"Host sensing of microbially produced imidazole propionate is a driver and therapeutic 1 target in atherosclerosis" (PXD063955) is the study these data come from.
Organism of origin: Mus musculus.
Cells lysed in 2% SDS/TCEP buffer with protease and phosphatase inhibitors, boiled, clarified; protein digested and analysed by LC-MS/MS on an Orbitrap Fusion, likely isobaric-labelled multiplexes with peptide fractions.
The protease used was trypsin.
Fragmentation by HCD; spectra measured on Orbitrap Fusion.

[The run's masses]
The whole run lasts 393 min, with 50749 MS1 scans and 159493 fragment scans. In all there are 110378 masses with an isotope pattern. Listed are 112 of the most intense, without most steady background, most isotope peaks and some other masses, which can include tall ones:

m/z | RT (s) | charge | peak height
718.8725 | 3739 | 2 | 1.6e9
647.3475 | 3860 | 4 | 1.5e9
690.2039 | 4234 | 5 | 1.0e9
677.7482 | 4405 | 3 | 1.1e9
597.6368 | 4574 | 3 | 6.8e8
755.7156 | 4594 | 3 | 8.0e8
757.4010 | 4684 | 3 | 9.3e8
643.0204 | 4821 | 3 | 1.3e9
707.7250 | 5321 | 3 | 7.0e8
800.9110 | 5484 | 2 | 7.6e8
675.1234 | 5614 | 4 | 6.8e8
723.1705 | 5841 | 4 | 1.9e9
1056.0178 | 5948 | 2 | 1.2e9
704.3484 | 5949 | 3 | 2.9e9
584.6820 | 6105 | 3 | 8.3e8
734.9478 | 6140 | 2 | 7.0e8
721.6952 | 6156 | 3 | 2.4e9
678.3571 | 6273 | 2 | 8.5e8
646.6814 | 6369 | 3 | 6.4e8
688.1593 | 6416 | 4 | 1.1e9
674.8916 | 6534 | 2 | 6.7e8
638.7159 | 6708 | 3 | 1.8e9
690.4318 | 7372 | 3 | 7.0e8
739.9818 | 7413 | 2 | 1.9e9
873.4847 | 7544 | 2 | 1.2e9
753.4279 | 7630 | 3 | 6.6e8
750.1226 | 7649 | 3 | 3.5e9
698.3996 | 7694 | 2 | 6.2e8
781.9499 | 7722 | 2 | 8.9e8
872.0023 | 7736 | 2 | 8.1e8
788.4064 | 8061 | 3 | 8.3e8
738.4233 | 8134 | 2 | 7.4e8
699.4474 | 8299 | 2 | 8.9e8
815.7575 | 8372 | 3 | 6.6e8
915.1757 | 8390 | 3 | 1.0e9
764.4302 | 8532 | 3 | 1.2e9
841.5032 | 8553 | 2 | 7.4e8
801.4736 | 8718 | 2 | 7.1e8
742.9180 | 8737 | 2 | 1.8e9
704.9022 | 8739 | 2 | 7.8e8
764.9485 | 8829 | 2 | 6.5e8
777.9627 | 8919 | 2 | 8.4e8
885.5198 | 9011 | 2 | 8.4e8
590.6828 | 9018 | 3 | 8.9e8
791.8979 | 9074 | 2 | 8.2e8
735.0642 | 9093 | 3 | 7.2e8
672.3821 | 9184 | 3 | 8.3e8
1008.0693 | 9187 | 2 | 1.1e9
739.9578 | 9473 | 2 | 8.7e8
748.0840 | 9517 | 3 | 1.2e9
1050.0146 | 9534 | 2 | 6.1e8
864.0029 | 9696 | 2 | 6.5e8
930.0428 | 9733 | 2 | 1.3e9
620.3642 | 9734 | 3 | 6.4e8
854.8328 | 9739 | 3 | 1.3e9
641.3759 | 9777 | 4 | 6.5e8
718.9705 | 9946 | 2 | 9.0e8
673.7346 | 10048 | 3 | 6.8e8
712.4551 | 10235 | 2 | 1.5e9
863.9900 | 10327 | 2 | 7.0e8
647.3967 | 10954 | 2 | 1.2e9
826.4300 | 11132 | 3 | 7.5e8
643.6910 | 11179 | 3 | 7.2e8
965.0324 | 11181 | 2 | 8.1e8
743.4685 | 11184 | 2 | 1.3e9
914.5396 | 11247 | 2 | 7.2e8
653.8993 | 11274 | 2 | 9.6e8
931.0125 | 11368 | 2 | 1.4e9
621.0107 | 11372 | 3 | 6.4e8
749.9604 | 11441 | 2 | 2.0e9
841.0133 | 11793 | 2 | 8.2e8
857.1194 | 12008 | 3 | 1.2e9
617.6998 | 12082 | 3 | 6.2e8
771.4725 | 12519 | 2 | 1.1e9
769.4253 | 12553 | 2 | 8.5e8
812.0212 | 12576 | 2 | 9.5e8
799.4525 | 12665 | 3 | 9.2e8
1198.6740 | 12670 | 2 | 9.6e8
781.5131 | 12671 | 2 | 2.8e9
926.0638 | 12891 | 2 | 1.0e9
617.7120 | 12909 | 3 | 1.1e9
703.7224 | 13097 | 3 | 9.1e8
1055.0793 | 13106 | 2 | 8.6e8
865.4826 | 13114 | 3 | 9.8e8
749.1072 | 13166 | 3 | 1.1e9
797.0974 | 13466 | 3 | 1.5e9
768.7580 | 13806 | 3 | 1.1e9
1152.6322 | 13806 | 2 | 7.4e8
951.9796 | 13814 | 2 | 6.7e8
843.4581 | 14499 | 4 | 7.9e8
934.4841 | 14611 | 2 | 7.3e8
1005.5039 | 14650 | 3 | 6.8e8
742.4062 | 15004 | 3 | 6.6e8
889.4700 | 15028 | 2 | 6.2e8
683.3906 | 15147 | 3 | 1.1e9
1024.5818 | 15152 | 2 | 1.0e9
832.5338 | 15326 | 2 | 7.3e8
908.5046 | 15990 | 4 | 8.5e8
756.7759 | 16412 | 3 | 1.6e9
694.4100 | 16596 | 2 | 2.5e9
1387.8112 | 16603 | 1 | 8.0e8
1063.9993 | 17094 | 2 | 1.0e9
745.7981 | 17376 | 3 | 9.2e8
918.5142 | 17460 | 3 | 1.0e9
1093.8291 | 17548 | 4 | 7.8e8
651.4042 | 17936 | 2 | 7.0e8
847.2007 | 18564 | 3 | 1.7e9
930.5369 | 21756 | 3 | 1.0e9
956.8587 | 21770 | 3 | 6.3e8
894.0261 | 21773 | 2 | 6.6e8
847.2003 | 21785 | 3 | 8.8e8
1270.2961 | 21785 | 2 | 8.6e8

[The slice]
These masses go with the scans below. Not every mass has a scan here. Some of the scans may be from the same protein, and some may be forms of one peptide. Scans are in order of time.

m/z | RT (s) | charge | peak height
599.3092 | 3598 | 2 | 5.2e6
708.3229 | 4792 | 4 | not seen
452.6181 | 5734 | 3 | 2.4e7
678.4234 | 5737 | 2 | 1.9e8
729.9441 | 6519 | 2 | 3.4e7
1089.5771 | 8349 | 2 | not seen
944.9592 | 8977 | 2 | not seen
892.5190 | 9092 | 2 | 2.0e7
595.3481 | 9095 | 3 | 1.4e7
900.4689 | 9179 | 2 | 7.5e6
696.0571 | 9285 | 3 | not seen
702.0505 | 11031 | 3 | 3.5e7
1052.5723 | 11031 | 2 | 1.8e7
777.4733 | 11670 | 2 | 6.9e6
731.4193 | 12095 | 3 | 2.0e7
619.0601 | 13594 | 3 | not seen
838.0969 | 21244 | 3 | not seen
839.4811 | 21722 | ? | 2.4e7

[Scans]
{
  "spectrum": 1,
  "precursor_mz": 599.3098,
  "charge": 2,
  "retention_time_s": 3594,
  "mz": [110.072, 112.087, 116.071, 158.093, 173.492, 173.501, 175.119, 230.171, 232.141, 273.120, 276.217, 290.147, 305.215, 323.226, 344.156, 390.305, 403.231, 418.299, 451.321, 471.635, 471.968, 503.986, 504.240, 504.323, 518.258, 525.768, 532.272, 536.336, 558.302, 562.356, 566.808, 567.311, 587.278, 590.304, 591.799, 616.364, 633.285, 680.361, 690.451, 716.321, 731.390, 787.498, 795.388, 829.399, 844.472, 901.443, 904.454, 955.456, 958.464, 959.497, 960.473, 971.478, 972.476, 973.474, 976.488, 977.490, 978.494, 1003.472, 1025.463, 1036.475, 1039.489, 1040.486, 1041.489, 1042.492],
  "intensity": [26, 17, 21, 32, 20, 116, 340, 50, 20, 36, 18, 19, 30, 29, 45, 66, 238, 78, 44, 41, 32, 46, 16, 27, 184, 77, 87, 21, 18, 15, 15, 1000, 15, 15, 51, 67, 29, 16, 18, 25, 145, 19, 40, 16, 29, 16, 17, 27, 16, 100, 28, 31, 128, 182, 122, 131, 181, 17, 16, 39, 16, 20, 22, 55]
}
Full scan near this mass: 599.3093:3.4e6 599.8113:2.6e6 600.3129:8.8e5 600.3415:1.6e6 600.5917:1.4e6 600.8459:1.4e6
Rank 1: (+304.21)-LM(+15.99)DDLDR 99%
Protein: Protein S100-A6 (S100a6, P14069)
Peak annotations: 175.119 (y1) | 290.147 (y2) | 403.231 (y3) | 518.258 (y4) | 633.285 (y5) | 418.299 (b1) | 680.361 (b3) | 795.388 (b4) | 158.093 (y1-NH3) | 273.120 (y2-NH3) | 716.321 (y6-CH4SO) | 616.364 (b3-CH4SO) | 731.390 (b4-CH4SO) | 844.472 (b5-CH4SO) | 959.497 (b6-CH4SO) | 390.305 (a1) | 567.311 (precursor-CH4SO^2) | 590.304 (precursor-H2O^2) | 112.087 (immonium R-NH3) | 305.215 (cleaved tag)

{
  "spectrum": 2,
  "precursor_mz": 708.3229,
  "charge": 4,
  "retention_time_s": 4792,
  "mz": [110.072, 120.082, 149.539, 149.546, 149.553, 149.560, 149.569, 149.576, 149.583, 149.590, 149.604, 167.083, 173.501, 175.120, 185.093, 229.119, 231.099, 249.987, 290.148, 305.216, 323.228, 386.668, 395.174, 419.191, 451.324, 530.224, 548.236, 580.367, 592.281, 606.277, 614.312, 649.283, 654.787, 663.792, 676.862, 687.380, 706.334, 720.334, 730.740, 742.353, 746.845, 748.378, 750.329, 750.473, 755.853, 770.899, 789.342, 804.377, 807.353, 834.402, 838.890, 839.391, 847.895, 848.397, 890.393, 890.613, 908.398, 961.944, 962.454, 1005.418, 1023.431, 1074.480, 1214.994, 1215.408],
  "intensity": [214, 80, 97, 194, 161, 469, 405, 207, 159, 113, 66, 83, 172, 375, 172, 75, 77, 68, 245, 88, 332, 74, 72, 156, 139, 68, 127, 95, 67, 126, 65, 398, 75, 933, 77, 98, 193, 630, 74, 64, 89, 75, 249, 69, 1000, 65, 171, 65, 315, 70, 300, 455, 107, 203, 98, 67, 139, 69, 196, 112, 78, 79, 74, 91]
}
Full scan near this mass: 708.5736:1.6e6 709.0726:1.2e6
Rank 1: (+304.21)-DN(-17.03)GEFSHHDLAPSLDTGTTEEDR 65%
Protein: Nuclear pore complex protein Nup107 (Nup107, Q8BH74), if the peptide is right
Peak annotations: 175.120 (y1) | 290.148 (y2) | 419.191 (y3) | 548.236 (y4) | 649.283 (y5) | 750.329 (y6) | 807.353 (y7) | 908.398 (y8) | 1023.431 (y9) | 1074.480 (b7) | 606.277 (b8^2) | 663.792 (b9^2) | 720.334 (b10^2) | 755.853 (b11^2) | 804.377 (b12^2) | 847.895 (b13^2) | 961.944 (b15^2) | 530.224 (y4-H2O) | 789.342 (y7-H2O) | 395.174 (y7-H2O^2) | 890.393 (y8-H2O) | 1005.418 (y9-H2O) | 654.787 (b9-H2O^2) | 746.845 (b11-H2O^2) | 838.890 (b13-H2O^2) | 167.083 (int(PS-H2O)) | 185.093 (int(PS)) | 229.119 (int(DL)) | 231.099 (int(TE)) | 110.072 (immonium H) | 120.082 (immonium F) | 305.216 (cleaved tag) | 839.391 (b13-H2O^2 13C) | 848.397 (b13^2 13C)

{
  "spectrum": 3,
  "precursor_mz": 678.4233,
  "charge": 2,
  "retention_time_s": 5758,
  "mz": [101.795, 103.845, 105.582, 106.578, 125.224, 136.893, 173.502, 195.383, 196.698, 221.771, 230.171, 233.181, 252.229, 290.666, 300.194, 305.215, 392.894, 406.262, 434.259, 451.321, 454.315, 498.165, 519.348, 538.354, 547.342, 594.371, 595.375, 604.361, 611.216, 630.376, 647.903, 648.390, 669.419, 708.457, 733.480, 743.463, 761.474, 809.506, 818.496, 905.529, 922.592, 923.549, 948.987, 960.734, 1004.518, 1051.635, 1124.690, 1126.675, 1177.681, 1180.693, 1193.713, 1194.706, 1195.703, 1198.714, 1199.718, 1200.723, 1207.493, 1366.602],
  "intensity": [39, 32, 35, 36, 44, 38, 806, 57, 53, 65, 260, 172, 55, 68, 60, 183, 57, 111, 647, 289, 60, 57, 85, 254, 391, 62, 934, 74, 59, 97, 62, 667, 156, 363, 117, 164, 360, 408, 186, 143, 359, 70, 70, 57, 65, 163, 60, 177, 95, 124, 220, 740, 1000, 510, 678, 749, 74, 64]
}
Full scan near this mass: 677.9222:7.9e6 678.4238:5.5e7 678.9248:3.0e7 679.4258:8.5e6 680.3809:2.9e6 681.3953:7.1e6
Rank 1: (+304.21)-ELTIGSK(+304.21) 99%
Protein: Protein S100-A6 (S100a6, P14069)
Peak annotations: 451.321 (y1) | 538.354 (y2) | 595.375 (y3) | 708.457 (y4) | 809.506 (y5) | 922.592 (y6) | 434.259 (b1) | 547.342 (b2) | 648.390 (b3) | 761.474 (b4) | 818.496 (b5) | 905.529 (b6) | 630.376 (b3-H2O) | 743.463 (b4-H2O) | 406.262 (a1) | 519.348 (a2) | 733.480 (a4) | 669.419 (precursor-H2O^2) | 305.215 (cleaved tag)

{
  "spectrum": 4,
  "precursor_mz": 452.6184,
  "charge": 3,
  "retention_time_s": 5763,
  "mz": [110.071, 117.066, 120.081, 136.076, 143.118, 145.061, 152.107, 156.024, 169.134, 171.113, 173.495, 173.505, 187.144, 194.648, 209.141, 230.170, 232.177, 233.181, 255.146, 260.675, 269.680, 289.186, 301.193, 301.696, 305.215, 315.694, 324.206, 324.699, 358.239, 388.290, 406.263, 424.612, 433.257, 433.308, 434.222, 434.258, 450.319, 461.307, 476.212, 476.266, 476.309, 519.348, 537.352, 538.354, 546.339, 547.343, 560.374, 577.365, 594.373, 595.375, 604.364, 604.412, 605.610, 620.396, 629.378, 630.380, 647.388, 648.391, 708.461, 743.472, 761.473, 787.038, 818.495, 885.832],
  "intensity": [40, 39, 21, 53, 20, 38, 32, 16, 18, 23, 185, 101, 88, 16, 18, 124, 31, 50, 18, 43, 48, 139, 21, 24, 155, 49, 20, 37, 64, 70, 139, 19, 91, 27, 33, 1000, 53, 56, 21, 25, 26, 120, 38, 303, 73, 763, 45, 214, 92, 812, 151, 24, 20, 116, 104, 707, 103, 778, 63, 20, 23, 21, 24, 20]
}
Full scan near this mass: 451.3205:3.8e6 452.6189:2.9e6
The same neutral mass as scan 3, in a different charge state and at about the same time. Shared peaks include scan 3's b1, b2, b3, b4, b5, y2, y3 and y4.
Rank 1: (+304.21)-ELTIGSK(+304.21) 98%
Protein: Protein S100-A6 (S100a6, P14069)
Peak annotations: 538.354 (y2) | 269.680 (y2^2) | 595.375 (y3) | 708.461 (y4) | 434.258 (b1) | 547.343 (b2) | 648.391 (b3) | 761.473 (b4) | 818.495 (b5) | 433.308 (y1-H2O) | 260.675 (y2-H2O^2) | 577.365 (y3-H2O) | 289.186 (y3-H2O^2) | 630.380 (b3-H2O) | 743.472 (b4-H2O) | 406.263 (a1) | 519.348 (a2) | 620.396 (a3) | 117.066 (int(GS-CO)) | 143.118 (int(IG-CO)) | 145.061 (int(GS)) | 171.113 (int(IG)) | 305.215 (cleaved tag)

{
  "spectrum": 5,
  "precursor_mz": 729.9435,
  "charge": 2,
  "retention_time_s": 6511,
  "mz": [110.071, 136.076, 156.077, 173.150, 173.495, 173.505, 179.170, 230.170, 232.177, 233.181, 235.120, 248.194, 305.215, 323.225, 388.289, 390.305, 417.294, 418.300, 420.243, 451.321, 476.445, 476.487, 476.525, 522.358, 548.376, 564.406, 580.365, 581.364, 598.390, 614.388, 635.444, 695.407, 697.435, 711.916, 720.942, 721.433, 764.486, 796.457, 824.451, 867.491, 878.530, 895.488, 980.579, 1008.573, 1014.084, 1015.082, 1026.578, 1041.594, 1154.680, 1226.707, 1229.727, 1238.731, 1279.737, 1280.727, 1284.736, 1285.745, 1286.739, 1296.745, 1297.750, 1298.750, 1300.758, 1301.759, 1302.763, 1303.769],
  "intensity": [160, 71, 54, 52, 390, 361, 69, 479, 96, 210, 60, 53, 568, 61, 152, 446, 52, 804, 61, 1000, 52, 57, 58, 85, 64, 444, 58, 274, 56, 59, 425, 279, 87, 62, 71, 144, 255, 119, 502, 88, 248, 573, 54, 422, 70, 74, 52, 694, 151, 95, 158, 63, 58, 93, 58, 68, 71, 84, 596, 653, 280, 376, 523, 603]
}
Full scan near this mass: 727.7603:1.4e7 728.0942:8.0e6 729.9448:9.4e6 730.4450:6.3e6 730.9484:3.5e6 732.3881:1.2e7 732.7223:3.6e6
Rank 1: (+304.21)-IYNEALK(+304.21) 99%
Protein: Protein S100-A6 (S100a6, P14069)
Peak annotations: 451.321 (y1) | 564.406 (y2) | 635.444 (y3) | 764.486 (y4) | 878.530 (y5) | 1041.594 (y6) | 418.300 (b1) | 581.364 (b2) | 695.407 (b3) | 824.451 (b4) | 895.488 (b5) | 1008.573 (b6) | 390.305 (a1) | 796.457 (a4) | 867.491 (a5) | 980.579 (a6) | 720.942 (precursor-H2O^2) | 721.433 (precursor-NH3^2) | 136.076 (immonium Y) | 305.215 (cleaved tag)

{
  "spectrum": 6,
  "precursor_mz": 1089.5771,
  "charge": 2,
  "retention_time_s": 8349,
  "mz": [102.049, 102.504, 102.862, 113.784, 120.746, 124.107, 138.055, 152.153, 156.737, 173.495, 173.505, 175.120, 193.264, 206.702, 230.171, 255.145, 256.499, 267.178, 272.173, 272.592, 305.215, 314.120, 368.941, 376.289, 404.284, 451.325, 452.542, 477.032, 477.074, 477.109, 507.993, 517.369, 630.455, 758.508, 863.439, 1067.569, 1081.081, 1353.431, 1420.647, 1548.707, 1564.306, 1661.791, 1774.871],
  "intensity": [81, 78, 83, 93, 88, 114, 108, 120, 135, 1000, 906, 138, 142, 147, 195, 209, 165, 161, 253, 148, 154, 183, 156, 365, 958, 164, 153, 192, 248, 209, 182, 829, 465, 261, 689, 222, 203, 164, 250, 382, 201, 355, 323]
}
Rank 1: (+304.21)-VLIQANQEDNFGTATPR 90%
Protein: Nuclear pore complex protein Nup107 (Nup107, Q8BH74)
Peak annotations: 175.120 (y1) | 272.173 (y2) | 863.439 (y8) | 1420.647 (y13) | 1548.707 (y14) | 1661.791 (y15) | 1774.871 (y16) | 404.284 (b1) | 517.369 (b2) | 630.455 (b3) | 758.508 (b4) | 255.145 (y2-NH3) | 376.289 (a1) | 305.215 (cleaved tag)

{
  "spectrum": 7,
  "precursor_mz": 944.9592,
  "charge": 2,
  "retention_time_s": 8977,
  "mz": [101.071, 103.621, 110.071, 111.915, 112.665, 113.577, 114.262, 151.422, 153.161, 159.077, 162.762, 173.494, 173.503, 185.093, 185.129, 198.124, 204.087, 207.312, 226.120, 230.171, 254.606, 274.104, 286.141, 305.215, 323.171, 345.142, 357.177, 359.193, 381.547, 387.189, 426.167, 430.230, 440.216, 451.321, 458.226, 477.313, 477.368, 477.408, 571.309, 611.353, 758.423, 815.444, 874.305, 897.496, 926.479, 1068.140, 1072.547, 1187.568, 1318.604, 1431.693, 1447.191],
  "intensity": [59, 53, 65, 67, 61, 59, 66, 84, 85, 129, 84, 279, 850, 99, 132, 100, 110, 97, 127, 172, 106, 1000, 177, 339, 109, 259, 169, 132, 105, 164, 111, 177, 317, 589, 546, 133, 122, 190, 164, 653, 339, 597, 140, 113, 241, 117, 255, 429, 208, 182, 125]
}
Rank 1: TGDIALMDEQGFC(+57.02)K(+304.21) 99%
Protein: Medium-chain acyl-CoA ligase ACSF2, mitochondrial (Acsf2, Q8VCW8)
Peak annotations: 451.321 (y1) | 611.353 (y2) | 758.423 (y3) | 815.444 (y4) | 1072.547 (y6) | 1187.568 (y7) | 1318.604 (y8) | 1431.693 (y9) | 159.077 (b2) | 274.104 (b3) | 387.189 (b4) | 458.226 (b5) | 571.309 (b6) | 926.479 (y5-NH3) | 440.216 (b5-H2O) | 359.193 (a4) | 430.230 (a5) | 185.129 (int(IA)) | 286.141 (int(GDI)) | 357.177 (int(GDIA)) | 101.071 (immonium Q) | 305.215 (cleaved tag)

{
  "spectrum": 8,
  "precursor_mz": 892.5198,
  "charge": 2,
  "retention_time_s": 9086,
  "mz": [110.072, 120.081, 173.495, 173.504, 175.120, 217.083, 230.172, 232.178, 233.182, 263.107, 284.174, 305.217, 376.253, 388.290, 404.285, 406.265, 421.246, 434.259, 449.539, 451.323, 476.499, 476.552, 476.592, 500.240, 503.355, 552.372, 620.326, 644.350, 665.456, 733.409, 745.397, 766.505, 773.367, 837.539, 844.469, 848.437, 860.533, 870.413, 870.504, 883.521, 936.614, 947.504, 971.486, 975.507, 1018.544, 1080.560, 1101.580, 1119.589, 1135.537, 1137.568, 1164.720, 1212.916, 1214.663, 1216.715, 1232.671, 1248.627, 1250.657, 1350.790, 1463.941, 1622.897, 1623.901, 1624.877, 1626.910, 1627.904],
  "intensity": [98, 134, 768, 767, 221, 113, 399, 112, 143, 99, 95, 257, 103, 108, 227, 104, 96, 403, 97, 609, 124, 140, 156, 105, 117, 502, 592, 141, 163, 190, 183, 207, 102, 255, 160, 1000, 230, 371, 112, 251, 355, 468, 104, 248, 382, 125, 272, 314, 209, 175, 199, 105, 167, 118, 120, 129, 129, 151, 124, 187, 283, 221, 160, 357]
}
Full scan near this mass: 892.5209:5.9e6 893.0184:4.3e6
Rank 1: (+304.21)-EADLDVATITK(+304.21) 99%
Protein: Nuclear pore complex protein Nup107 (Nup107, Q8BH74)
Peak annotations: 451.323 (y1) | 552.372 (y2) | 665.456 (y3) | 766.505 (y4) | 837.539 (y5) | 936.614 (y6) | 1164.720 (y8) | 1350.790 (y10) | 434.259 (b1) | 620.326 (b3) | 733.409 (b4) | 848.437 (b5) | 947.504 (b6) | 1018.544 (b7) | 1119.589 (b8) | 1232.671 (b9) | 1101.580 (b8-H2O) | 1214.663 (b9-H2O) | 406.265 (a1) | 883.521 (precursor-H2O^2) | 305.217 (cleaved tag)

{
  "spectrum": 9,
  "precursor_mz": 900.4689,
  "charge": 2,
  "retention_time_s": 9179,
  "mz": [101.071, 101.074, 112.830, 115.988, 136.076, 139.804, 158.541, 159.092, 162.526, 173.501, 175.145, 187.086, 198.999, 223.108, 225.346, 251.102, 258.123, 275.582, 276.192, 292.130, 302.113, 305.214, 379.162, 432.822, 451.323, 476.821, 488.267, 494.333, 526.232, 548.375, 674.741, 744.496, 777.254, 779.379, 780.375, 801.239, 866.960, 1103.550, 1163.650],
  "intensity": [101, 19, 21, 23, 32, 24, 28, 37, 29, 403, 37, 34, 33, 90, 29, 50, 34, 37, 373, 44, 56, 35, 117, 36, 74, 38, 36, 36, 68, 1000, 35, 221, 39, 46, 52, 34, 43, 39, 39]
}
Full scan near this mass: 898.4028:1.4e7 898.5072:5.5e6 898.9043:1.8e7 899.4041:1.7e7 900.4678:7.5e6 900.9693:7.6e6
Rank 1: SYQFWDTQPVPK(+304.21) 99%
Protein: Glycylpeptide N-tetradecanoyltransferase 1 (Nmt1, O70310)
Peak annotations: 451.323 (y1) | 548.375 (y2) | 744.496 (y4) | 251.102 (b2) | 379.162 (b3) | 526.232 (b4) | 223.108 (a2) | 292.130 (int(YQ)) | 302.113 (int(WD)) | 101.071 (immonium Q) | 136.076 (immonium Y) | 159.092 (immonium W) | 305.214 (cleaved tag)

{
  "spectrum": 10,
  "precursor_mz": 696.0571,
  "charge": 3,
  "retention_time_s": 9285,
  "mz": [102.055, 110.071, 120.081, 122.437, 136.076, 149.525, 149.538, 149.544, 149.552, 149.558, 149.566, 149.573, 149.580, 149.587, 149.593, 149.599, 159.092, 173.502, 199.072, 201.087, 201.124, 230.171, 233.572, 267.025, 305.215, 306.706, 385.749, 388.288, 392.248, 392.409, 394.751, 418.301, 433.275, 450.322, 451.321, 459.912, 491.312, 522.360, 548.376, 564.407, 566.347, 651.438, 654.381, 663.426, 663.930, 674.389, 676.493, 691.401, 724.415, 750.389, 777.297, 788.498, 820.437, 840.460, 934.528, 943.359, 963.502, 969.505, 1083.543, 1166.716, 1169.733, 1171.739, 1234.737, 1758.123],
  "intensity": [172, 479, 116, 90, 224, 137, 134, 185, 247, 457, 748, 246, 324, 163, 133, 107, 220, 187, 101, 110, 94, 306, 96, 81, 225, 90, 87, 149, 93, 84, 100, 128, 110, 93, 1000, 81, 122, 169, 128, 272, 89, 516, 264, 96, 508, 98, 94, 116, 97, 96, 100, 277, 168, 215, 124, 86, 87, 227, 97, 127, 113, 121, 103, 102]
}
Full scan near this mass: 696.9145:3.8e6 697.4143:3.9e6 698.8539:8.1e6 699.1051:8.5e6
Rank 1: (+304.21)-SVYWENTLHSLK(+304.21) as its M+1 isotope 98%
Protein: Nuclear pore complex protein Nup107 (Nup107, Q8BH74)
Peak annotations: 451.321 (y1) | 564.407 (y2) | 651.438 (y3) | 788.498 (y4) | 394.751 (y4^2) | 392.248 (b1) | 491.312 (b2) | 654.381 (b3) | 840.460 (b4) | 969.505 (b5) | 1083.543 (b6) | 385.749 (y4-H2O^2) | 102.055 (immonium E) | 110.071 (immonium H) | 136.076 (immonium Y) | 159.092 (immonium W) | 305.215 (cleaved tag)

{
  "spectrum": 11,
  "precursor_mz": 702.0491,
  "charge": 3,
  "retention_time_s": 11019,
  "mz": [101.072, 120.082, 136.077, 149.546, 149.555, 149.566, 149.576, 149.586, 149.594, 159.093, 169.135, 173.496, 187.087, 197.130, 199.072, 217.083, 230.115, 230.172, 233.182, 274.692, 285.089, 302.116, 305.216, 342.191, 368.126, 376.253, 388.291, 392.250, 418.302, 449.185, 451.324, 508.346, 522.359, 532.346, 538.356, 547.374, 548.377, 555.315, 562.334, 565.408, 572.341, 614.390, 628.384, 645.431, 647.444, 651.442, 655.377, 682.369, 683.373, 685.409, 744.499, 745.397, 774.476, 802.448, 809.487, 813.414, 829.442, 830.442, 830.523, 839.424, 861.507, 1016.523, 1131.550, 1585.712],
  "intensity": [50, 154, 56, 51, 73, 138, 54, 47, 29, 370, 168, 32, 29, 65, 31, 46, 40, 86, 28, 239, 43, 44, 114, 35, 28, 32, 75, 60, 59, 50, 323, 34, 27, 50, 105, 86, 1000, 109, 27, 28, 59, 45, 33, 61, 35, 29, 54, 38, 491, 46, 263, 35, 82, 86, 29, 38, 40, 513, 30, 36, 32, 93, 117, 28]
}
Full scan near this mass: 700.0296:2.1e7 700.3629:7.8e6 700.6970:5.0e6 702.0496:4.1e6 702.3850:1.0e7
Compared with scan 9, this peptide measures about 304.20 Da heavier. Shared peaks include that scan's y1, y2 and y4. Moved by the same mass: that scan's b2 to 555.315, b3 to 683.373, b4 to 830.442.
Rank 1: (+304.21)-SYQFWDTQPVPK(+304.21) 99%
Protein: Glycylpeptide N-tetradecanoyltransferase 1 (Nmt1, O70310)
Peak annotations: 451.324 (y1) | 548.377 (y2) | 274.692 (y2^2) | 647.444 (y3) | 744.499 (y4) | 392.250 (b1) | 555.315 (b2) | 683.373 (b3) | 830.442 (b4) | 1016.523 (b5) | 1131.550 (b6) | 813.414 (b4-NH3) | 655.377 (a3) | 802.448 (a4) | 169.135 (int(PV-CO)) | 197.130 (int(PV)) | 199.072 (int(DT-H2O)) | 217.083 (int(DT)) | 230.115 (int(TQ)) | 302.116 (int(WD)) | 449.185 (int(FWD)) | 101.072 (immonium Q) | 120.082 (immonium F) | 136.077 (immonium Y) | 159.093 (immonium W) | 305.216 (cleaved tag)

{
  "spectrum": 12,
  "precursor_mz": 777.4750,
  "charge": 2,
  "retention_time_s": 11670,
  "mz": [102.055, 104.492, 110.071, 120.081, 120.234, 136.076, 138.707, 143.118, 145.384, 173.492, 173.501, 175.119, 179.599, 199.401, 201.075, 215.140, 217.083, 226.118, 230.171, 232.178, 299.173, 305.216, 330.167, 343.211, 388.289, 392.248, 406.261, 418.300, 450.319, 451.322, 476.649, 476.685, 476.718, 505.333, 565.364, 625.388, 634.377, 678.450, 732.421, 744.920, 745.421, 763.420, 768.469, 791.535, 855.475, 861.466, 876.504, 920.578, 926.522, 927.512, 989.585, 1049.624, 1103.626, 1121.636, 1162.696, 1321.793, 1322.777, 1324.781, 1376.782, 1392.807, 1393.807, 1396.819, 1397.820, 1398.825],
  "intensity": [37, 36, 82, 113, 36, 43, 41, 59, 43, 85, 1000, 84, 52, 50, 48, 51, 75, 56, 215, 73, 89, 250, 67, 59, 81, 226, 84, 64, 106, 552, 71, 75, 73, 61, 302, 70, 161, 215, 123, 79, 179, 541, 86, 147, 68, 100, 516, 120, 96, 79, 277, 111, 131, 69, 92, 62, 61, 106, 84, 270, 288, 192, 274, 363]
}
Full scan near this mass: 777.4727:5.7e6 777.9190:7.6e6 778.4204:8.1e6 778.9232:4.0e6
Rank 1: (+304.21)-SLEELLNK(+304.21) 99%
Protein: Exocyst complex component 2 (Exoc2, Q9D4H1)
Peak annotations: 451.322 (y1) | 565.364 (y2) | 678.450 (y3) | 791.535 (y4) | 920.578 (y5) | 1049.624 (y6) | 1162.696 (y7) | 392.248 (b1) | 505.333 (b2) | 634.377 (b3) | 763.420 (b4) | 876.504 (b5) | 989.585 (b6) | 1103.626 (b7) | 768.469 (precursor-H2O^2) | 102.055 (immonium E) | 305.216 (cleaved tag)

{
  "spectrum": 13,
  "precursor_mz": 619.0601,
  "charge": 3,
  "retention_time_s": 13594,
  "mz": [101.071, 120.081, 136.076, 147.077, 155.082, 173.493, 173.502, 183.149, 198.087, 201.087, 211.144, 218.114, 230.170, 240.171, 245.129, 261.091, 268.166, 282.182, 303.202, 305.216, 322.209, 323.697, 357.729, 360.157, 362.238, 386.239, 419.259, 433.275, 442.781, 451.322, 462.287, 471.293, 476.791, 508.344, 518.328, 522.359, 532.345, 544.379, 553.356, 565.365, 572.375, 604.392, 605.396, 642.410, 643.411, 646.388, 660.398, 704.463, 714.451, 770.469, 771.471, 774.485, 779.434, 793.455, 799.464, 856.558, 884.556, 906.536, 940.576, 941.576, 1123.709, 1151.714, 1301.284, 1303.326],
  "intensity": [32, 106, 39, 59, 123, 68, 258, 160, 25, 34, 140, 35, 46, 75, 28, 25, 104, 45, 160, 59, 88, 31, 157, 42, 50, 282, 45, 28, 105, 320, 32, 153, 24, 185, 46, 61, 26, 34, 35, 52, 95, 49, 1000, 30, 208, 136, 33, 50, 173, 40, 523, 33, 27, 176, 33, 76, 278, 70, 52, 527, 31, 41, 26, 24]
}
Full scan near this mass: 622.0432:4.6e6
Rank 1: (+304.21)-GPLAAGLGPLVPGK(+304.21) 99%
Protein: Transcription factor MafG (Mafg, O54790)
Peak annotations: 451.322 (y1) | 508.344 (y2) | 605.396 (y3) | 303.202 (y3^2) | 704.463 (y4) | 642.410 (y11^2) | 362.238 (b1) | 572.375 (b3) | 643.411 (b4) | 714.451 (b5) | 771.471 (b6) | 884.556 (b7) | 941.576 (b8) | 1151.714 (b10) | 544.379 (a3) | 856.558 (a7) | 155.082 (int(GP)) | 183.149 (int(PL-CO)) | 211.144 (int(PL)) | 268.166 (int(LGP)) | 282.182 (int(PLA)) | 305.216 (cleaved tag)

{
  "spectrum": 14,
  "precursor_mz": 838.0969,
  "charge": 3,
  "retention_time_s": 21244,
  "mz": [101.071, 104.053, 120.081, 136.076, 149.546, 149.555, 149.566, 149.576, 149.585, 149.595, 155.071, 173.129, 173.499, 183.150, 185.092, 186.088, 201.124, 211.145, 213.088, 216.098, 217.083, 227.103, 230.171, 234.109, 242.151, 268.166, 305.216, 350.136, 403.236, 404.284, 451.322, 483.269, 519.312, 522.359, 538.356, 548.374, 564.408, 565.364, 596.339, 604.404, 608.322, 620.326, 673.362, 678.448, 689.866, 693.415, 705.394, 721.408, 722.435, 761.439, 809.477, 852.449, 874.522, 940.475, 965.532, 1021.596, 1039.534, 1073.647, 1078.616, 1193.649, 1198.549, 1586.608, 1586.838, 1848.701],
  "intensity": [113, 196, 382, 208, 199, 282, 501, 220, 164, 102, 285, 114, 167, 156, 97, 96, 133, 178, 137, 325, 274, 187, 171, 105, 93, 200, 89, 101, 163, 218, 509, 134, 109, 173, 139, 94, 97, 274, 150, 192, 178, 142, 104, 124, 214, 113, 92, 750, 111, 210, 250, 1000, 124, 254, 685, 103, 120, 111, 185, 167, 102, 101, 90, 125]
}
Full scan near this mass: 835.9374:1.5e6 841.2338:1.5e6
Rank 1: (+304.21)-ESSLMLLDQGLDPLGYEIQS 90%
Protein: Nuclear pore complex protein Nup107 (Nup107, Q8BH74)
Peak annotations: 234.109 (y2) | 608.322 (b3) | 721.408 (b4) | 852.449 (b5) | 965.532 (b6) | 1078.616 (b7) | 1193.649 (b8) | 216.098 (y2-H2O) | 217.083 (y2-NH3) | 693.415 (a4) | 268.166 (int(PLG)) | 350.136 (int(GYE)) | 673.362 (int(PLGYEI)) | 101.071 (immonium Q) | 104.053 (immonium M) | 136.076 (immonium Y) | 305.216 (cleaved tag)

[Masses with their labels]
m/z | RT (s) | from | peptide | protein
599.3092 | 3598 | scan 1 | (+304.21)-LM(+15.99)DDLDR | S100a6
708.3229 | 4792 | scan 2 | (+304.21)-DN(-17.03)GEFSHHDLAPSLDTGTTEEDR (uncertain) | Nup107, if the peptide is right
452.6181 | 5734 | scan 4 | (+304.21)-ELTIGSK(+304.21) | S100a6
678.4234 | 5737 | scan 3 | (+304.21)-ELTIGSK(+304.21) | S100a6
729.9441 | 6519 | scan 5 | (+304.21)-IYNEALK(+304.21) | S100a6
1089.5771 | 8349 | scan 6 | (+304.21)-VLIQANQEDNFGTATPR | Nup107
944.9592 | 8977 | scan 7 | TGDIALMDEQGFC(+57.02)K(+304.21) | Acsf2
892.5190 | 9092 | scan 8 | (+304.21)-EADLDVATITK(+304.21) | Nup107
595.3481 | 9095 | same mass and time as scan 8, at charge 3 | (+304.21)-EADLDVATITK(+304.21) | Nup107
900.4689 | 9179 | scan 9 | SYQFWDTQPVPK(+304.21) | Nmt1
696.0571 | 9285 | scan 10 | (+304.21)-SVYWENTLHSLK(+304.21) as its M+1 isotope | Nup107
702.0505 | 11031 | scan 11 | (+304.21)-SYQFWDTQPVPK(+304.21) | Nmt1
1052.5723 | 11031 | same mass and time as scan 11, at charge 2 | (+304.21)-SYQFWDTQPVPK(+304.21) | Nmt1
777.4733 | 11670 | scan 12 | (+304.21)-SLEELLNK(+304.21) | Exoc2
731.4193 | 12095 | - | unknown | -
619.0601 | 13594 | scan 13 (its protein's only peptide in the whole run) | (+304.21)-GPLAAGLGPLVPGK(+304.21) | Mafg (rests on one peptide)
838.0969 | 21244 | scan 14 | (+304.21)-ESSLMLLDQGLDPLGYEIQS | Nup107
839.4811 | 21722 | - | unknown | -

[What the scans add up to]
- Scans 1, 3, 4 and 5: 3 peptides of Protein S100-A6 (S100a6, P14069). These scans cover residues 41-47, 56-62 and 83-89 of its 89 residues.
- Scans 6, 8, 10 and 14: 4 peptides of Nuclear pore complex protein Nup107 (Nup107, Q8BH74). These scans cover residues 32-48, 295-306, 628-638 and 907-926 of its 926 residues. Scan 2 may belong here too.